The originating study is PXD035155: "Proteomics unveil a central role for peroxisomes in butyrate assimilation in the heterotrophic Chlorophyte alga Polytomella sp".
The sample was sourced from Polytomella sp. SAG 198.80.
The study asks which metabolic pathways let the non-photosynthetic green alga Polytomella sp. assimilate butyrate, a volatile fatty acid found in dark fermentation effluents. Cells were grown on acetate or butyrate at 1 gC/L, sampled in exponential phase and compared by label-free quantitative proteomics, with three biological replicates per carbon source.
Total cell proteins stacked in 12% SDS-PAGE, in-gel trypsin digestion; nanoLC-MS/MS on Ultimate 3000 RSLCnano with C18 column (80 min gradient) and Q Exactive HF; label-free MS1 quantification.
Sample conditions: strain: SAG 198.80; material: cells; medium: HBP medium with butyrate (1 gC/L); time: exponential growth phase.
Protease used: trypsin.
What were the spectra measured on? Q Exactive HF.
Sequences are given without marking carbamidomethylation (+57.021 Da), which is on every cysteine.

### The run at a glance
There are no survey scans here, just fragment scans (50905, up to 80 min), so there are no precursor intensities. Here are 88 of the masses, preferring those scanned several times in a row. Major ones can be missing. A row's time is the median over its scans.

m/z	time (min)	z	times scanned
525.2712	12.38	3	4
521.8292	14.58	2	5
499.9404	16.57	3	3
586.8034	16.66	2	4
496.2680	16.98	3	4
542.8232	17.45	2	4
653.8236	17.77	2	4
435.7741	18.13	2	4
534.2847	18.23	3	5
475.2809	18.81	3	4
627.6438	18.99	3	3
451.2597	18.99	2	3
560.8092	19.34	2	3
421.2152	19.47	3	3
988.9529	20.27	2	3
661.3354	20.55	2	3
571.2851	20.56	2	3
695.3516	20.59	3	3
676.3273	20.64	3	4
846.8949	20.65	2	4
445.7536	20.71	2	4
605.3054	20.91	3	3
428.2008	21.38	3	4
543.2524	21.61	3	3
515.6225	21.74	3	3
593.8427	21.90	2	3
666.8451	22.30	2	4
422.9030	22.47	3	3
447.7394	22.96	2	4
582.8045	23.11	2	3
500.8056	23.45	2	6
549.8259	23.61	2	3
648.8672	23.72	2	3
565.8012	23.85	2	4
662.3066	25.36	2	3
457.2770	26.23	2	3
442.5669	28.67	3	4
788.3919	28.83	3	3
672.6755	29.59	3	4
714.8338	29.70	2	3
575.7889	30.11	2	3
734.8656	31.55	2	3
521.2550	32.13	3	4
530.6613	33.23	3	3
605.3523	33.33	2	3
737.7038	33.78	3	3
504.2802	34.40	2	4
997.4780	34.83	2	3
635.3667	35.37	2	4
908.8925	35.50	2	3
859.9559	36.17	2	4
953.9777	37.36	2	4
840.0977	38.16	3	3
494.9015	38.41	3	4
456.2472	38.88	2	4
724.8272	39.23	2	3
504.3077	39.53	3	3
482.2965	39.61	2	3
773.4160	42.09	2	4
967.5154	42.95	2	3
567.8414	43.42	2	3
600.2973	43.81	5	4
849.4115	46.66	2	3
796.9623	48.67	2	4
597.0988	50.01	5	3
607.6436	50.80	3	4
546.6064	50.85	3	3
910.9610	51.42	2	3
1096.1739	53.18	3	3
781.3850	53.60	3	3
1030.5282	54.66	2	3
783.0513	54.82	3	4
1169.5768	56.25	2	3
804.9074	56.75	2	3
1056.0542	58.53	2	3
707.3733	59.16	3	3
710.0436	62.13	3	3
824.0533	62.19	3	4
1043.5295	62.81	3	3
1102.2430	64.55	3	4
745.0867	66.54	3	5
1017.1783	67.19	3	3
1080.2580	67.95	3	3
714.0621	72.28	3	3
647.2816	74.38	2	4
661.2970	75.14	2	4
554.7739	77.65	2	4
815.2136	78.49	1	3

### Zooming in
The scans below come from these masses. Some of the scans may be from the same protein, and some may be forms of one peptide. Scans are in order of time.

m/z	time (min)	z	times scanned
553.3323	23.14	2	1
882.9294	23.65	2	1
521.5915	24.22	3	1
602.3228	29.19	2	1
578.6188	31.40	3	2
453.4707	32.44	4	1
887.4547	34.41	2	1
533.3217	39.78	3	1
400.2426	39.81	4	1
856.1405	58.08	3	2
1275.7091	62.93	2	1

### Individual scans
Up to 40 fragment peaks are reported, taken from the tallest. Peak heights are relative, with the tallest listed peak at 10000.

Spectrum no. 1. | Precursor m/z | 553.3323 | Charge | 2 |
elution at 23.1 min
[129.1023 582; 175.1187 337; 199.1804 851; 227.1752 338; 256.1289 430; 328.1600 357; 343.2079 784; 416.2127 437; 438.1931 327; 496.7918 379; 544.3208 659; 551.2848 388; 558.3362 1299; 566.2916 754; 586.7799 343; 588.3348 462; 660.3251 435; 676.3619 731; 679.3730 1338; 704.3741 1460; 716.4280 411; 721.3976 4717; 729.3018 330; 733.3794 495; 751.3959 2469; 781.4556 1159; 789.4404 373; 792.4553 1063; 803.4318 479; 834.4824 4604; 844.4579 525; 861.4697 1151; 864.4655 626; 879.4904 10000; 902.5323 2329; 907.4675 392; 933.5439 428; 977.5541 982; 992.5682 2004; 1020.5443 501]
Plausible peptides: {"LLSLLKPDGK plus a sodium ion in place of a proton (+21.982 Da), site not determined": "90%"}
Assigned peaks:
y1-H2O+: 129.1023
a2+: 199.1804
b2+: 227.1752
y4+: 438.1931
y9++: 496.7918
prec-H2O++: 544.3208
y5+: 566.2916
y6+: 679.3730
y7+: 792.4553
y8-H2O+: 861.4697
y8+: 879.4904
b8+: 902.5323
y9+: 992.5682

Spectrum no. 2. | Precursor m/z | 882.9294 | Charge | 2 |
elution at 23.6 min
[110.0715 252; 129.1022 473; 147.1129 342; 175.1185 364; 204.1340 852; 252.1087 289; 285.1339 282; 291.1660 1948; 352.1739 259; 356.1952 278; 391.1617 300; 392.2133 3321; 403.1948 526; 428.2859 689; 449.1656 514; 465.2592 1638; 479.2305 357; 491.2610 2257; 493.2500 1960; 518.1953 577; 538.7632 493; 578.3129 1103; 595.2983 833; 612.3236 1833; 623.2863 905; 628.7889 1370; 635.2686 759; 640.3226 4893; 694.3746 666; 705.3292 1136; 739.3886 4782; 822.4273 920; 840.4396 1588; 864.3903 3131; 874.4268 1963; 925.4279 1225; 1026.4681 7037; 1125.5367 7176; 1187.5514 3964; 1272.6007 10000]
Plausible peptides: {"LGANHFVTW(+31.99)ESVTSGK": "90%"}
Assigned peaks:
H immonium: 110.0715
y1-H2O+: 129.1022
y1+: 147.1129
y2+: 204.1340
internal-NH: 252.1087
internal-HF: 285.1339
y3+: 291.1660
b4+: 356.1952
y4+: 392.2133
internal-TW(+31.99)E: 449.1656
a5+: 465.2592
b5+: 493.2500
y6+: 578.3129
a6+: 612.3236
b6-NH3+: 623.2863
b11-H2O++: 628.7889
b6+: 640.3226
y12++: 705.3292
b7+: 739.3886
b8-H2O+: 822.4273
b8+: 840.4396
prec-NH3++: 874.4268
y8+: 925.4279
y9+: 1026.4681
y10+: 1125.5367
b10+: 1187.5514
y11+: 1272.6007

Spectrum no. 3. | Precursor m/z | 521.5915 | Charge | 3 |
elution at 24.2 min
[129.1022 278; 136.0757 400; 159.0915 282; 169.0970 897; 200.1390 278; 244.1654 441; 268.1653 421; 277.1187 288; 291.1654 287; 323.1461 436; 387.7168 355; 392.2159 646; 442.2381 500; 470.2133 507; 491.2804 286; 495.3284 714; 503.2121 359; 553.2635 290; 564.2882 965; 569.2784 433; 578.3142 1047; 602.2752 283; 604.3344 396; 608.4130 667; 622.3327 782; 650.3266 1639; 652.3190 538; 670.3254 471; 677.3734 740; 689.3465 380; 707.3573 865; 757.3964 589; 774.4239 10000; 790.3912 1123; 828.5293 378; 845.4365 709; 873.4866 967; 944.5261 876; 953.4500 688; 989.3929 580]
Compared with scan 2, the neutral mass is about 202.09 Da lighter. Shared peaks include scan 2's y3+, y4+ and y6+.
Plausible peptides: {"ANHFVTWESVTSGK": "99%"}
Assigned peaks:
y1-H2O+: 129.1022
W immonium: 159.0915
y3+: 291.1654
b3+: 323.1461
y4+: 392.2159
b4+: 470.2133
y5+: 491.2804
b5+: 569.2784
y6+: 578.3142
b6-H2O+: 652.3190
b6+: 670.3254
y12++: 689.3465
y7+: 707.3573

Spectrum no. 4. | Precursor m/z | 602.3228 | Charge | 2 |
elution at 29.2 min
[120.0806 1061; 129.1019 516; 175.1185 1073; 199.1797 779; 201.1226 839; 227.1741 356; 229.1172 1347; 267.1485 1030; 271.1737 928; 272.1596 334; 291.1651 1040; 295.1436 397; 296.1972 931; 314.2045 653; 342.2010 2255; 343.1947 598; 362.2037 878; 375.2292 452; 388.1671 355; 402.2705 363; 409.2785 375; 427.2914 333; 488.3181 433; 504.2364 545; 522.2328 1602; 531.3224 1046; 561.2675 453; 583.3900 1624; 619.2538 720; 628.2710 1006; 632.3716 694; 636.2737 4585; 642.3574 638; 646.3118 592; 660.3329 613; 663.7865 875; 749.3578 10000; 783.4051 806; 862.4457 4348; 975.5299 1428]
Plausible peptides: {"LDLILNCASGK": "99%"}
Assigned peaks:
y1-H2O+: 129.1019
internal-LI-CO: 199.1797
a2+: 201.1226
internal-LI: 227.1741
b2+: 229.1172
y3+: 291.1651
a3+: 314.2045
b3+: 342.2010
y4+: 362.2037
y5+: 522.2328
y6-NH3+: 619.2538
y6+: 636.2737
y7+: 749.3578
y8+: 862.4457
y9+: 975.5299

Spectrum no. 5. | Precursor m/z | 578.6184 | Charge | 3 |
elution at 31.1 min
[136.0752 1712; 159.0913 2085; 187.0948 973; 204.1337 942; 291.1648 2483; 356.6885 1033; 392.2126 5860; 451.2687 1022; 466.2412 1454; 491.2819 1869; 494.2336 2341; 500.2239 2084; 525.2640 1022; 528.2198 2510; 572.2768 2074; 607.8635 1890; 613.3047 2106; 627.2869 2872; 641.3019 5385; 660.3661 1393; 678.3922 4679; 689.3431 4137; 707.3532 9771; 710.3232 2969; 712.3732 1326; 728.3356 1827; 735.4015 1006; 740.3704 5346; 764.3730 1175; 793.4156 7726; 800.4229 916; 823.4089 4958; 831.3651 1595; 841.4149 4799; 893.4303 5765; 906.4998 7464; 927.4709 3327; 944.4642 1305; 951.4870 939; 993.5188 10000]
Compared with scan 2, this peptide measures about 31.01 Da lighter. Recurring here: that scan's y2+, y3+ and y4+.
Plausible peptides: {"LGAN(+0.98)HFVTWESVTSGK": "85%"}
Assigned peaks:
W immonium: 159.0913
y2+: 204.1337
y3+: 291.1648
y4+: 392.2126
a5+: 466.2412
y5+: 491.2819
b5+: 494.2336
a6+: 613.3047
b6+: 641.3019
y12++: 689.3431
y7+: 707.3532
a7+: 712.3732
b7+: 740.3704
b8-H2O+: 823.4089
b8+: 841.4149
y8+: 893.4303

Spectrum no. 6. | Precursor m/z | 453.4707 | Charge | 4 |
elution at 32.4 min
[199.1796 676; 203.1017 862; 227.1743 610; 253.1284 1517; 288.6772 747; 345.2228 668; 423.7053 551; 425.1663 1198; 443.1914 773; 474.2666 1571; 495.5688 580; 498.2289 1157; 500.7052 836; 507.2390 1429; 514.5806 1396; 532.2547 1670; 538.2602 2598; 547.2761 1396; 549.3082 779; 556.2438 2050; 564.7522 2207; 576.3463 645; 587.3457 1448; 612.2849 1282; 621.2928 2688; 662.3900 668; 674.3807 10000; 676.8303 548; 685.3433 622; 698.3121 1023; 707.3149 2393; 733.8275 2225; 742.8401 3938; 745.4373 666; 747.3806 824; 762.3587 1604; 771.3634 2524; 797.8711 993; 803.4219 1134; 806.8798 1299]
Plausible peptides: {"TPAGDKLDLILNCASGK, carrying a calcium ion in place of two protons (+37.947 Da) at an undetermined site": "30%"}
Assigned peaks:
y13+++: 495.5688
y14+++: 514.5806
y15+++: 538.2602
y10-NH3++: 556.2438
y10++: 564.7522
y11-H2O++: 612.2849
y11++: 621.2928
y12-NH3++: 676.8303
y12++: 685.3433
y13++: 742.8401
y14-H2O++: 762.3587
y14++: 771.3634
y15-H2O++: 797.8711
y15++: 806.8798

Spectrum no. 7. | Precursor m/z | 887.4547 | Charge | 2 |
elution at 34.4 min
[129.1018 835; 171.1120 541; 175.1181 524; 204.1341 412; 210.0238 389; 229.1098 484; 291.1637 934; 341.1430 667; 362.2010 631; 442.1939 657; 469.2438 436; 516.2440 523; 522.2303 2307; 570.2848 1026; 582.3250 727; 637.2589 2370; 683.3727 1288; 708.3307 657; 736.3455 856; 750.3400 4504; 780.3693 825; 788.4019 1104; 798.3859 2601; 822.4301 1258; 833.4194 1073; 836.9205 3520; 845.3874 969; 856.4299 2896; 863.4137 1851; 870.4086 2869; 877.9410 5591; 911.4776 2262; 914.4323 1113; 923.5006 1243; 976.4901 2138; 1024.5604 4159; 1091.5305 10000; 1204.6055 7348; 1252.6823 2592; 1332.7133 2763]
Against scan 4, the neutral mass is about 570.26 Da heavier. Shared peaks include that scan's y3+, y4+ and y5+.
Plausible peptides: {"TPAGDKLDLILN(+0.98)CASGK": "99%"}
Assigned peaks:
y1-H2O+: 129.1018
a2+: 171.1120
y2+: 204.1341
y3+: 291.1637
internal-PAGD: 341.1430
y4+: 362.2010
b5+: 442.1939
y5+: 522.2303
b6+: 570.2848
internal-PAGDKL: 582.3250
y6+: 637.2589
b7+: 683.3727
y7+: 750.3400
y15++: 788.4019
b8+: 798.3859
y16++: 836.9205
y8+: 863.4137
b9+: 911.4776
b10+: 1024.5604
y10+: 1091.5305
y11+: 1204.6055
b12+: 1252.6823
y12+: 1332.7133

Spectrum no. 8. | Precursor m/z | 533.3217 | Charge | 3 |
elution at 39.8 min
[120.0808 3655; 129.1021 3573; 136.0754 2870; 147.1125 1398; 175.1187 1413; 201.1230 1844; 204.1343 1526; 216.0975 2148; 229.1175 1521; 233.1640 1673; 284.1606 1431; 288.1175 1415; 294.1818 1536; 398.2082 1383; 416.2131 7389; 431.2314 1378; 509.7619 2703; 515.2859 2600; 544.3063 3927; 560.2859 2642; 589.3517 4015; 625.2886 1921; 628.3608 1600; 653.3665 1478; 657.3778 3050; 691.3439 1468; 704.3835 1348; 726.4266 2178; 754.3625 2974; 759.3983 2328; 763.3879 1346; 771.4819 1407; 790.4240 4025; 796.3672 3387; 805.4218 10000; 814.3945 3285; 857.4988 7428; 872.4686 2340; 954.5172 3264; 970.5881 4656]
Plausible peptides: {"IDTGKLLSLLKPDGK": "99%"}
Assigned peaks:
y1-H2O+: 129.1021
y1+: 147.1125
a2+: 201.1230
y2+: 204.1343
b2+: 229.1175
y4-H2O+: 398.2082
y4+: 416.2131
b5+: 515.2859
y5+: 544.3063
b6+: 628.3608
b14++: 726.4266
y8+: 857.4988
y9+: 970.5881

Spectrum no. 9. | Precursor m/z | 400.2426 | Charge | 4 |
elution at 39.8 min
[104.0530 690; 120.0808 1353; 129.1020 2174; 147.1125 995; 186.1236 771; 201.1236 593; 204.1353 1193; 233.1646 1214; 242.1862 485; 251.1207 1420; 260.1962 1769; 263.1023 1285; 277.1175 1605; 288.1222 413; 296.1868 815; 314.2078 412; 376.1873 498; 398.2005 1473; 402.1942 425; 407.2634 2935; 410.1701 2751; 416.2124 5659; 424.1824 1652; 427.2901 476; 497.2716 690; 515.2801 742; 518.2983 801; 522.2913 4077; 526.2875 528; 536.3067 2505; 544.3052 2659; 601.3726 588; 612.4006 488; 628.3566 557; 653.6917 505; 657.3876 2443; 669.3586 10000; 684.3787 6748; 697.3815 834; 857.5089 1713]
Same neutral mass as scan 8, at another charge and at about the same time. The peaks in common include that scan's b5+, b6+, y1+, y2+, y4+, y5+ and y8+.
Plausible peptides: {"IDTGKLLSLLKPDGK": "99%"}
Assigned peaks:
y1-H2O+: 129.1020
y1+: 147.1125
y2-H2O+: 186.1236
a2+: 201.1236
y2+: 204.1353
internal-LLS: 314.2078
y4-H2O+: 398.2005
internal-DTGK: 402.1942
y4+: 416.2124
internal-LLSL: 427.2901
b5-H2O+: 497.2716
b5+: 515.2801
y5+: 544.3052
b6+: 628.3566
y6+: 657.3876
y8+: 857.5089

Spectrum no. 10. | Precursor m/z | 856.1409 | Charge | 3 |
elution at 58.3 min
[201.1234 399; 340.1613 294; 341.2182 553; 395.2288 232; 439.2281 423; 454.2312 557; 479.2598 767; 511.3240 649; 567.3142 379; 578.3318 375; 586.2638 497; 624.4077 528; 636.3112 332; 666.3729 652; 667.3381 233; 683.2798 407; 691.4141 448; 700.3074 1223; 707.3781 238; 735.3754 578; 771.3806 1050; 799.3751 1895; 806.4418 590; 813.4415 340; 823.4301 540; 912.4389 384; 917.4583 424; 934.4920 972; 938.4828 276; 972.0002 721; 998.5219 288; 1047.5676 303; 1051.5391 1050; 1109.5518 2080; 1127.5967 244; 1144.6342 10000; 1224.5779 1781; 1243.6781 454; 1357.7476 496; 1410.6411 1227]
Plausible peptides: {"LVQIGIPGGGAVM(+15.99)NVPLQDLVFGQK": "90%"}
Assigned peaks:
internal-PGGGA: 340.1613
b3+: 341.2182
internal-PGGGAV: 439.2281
internal-PLQD: 454.2312
y4+: 479.2598
b5+: 511.3240
internal-PLQDL: 567.3142
y5+: 578.3318
b6+: 624.4077
y6+: 691.4141
y7+: 806.4418
y8+: 934.4920
y19++: 972.0002
y10+: 1144.6342
y12+: 1357.7476

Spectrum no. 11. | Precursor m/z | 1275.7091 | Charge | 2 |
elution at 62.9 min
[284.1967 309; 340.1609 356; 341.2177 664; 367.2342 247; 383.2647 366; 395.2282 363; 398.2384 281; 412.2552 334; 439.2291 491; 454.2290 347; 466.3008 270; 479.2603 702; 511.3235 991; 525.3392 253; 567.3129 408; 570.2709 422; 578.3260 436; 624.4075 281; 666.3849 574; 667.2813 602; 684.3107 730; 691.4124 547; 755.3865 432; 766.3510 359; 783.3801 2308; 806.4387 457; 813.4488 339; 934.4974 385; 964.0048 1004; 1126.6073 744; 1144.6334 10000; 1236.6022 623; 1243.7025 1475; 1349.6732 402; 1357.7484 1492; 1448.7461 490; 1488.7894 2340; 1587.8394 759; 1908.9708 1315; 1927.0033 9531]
Relative to scan 10, this peptide measures about 16.00 Da lighter. Shared peaks include that scan's b6+, y4+, y5+, y6+, y7+, y8+, y10+ and y12+. Moved by the same mass, divided by the ion's charge: scan 10's y19++ to 964.0048.
Plausible peptides: {"LVQIGIPGGGAVMNVPLQDLVFGQK": "99%"}
Assigned peaks:
internal-IGI: 284.1967
internal-PGGGA: 340.1609
b3+: 341.2177
internal-VQIG: 398.2384
internal-QIGI: 412.2552
internal-PGGGAV: 439.2291
internal-PLQD: 454.2290
y4+: 479.2603
b5+: 511.3235
internal-PLQDL: 567.3129
y5+: 578.3260
b6+: 624.4075
internal-PLQDLV: 666.3849
y6+: 691.4124
y7+: 806.4387
y8+: 934.4974
y19++: 964.0048
y10+: 1144.6334
y11+: 1243.7025
y12+: 1357.7484
y13+: 1488.7894
y14+: 1587.8394
y19+: 1927.0033

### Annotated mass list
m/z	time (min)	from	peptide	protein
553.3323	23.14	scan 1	LLSLLKPDGK with a sodium ion in place of a proton (+21.982 Da) (unlocalised)	Enoyl reductase (ER) domain-containing protein (A0A7S0VAU5)
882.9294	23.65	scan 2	LGANHFVTW(+31.99)ESVTSGK	Enoyl reductase (ER) domain-containing protein (A0A7S0VAU5)
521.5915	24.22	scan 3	ANHFVTWESVTSGK	Enoyl reductase (ER) domain-containing protein (A0A7S0VAU5)
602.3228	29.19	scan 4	LDLILNCASGK	Enoyl reductase (ER) domain-containing protein (A0A7S0VAU5)
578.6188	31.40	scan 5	LGAN(+0.98)HFVTWESVTSGK	Enoyl reductase (ER) domain-containing protein (A0A7S0VAU5)
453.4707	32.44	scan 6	TPAGDKLDLILNCASGK with a calcium ion in place of two protons (+37.947 Da); the site is not settled (only a guess)	Enoyl reductase (ER) domain-containing protein (A0A7S0VAU5), if the peptide is right
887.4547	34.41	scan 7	TPAGDKLDLILN(+0.98)CASGK	Enoyl reductase (ER) domain-containing protein (A0A7S0VAU5)
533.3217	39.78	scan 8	IDTGKLLSLLKPDGK	Enoyl reductase (ER) domain-containing protein (A0A7S0VAU5)
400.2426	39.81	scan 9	IDTGKLLSLLKPDGK	Enoyl reductase (ER) domain-containing protein (A0A7S0VAU5)
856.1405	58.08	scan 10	LVQIGIPGGGAVM(+15.99)NVPLQDLVFGQK	Enoyl reductase (ER) domain-containing protein (A0A7S0VAU5)
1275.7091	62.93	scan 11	LVQIGIPGGGAVMNVPLQDLVFGQK	Enoyl reductase (ER) domain-containing protein (A0A7S0VAU5)

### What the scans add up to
- Scans 1, 2, 3, 4, 5, 7, 8, 9, 10 and 11: 7 peptides of Enoyl reductase (ER) domain-containing protein (PPAR00522_LOCUS15430, A0A7S0VAU5, Polytomella parva). These scans cover residues 291-363 of its 425 residues. Scan 6 may belong here too.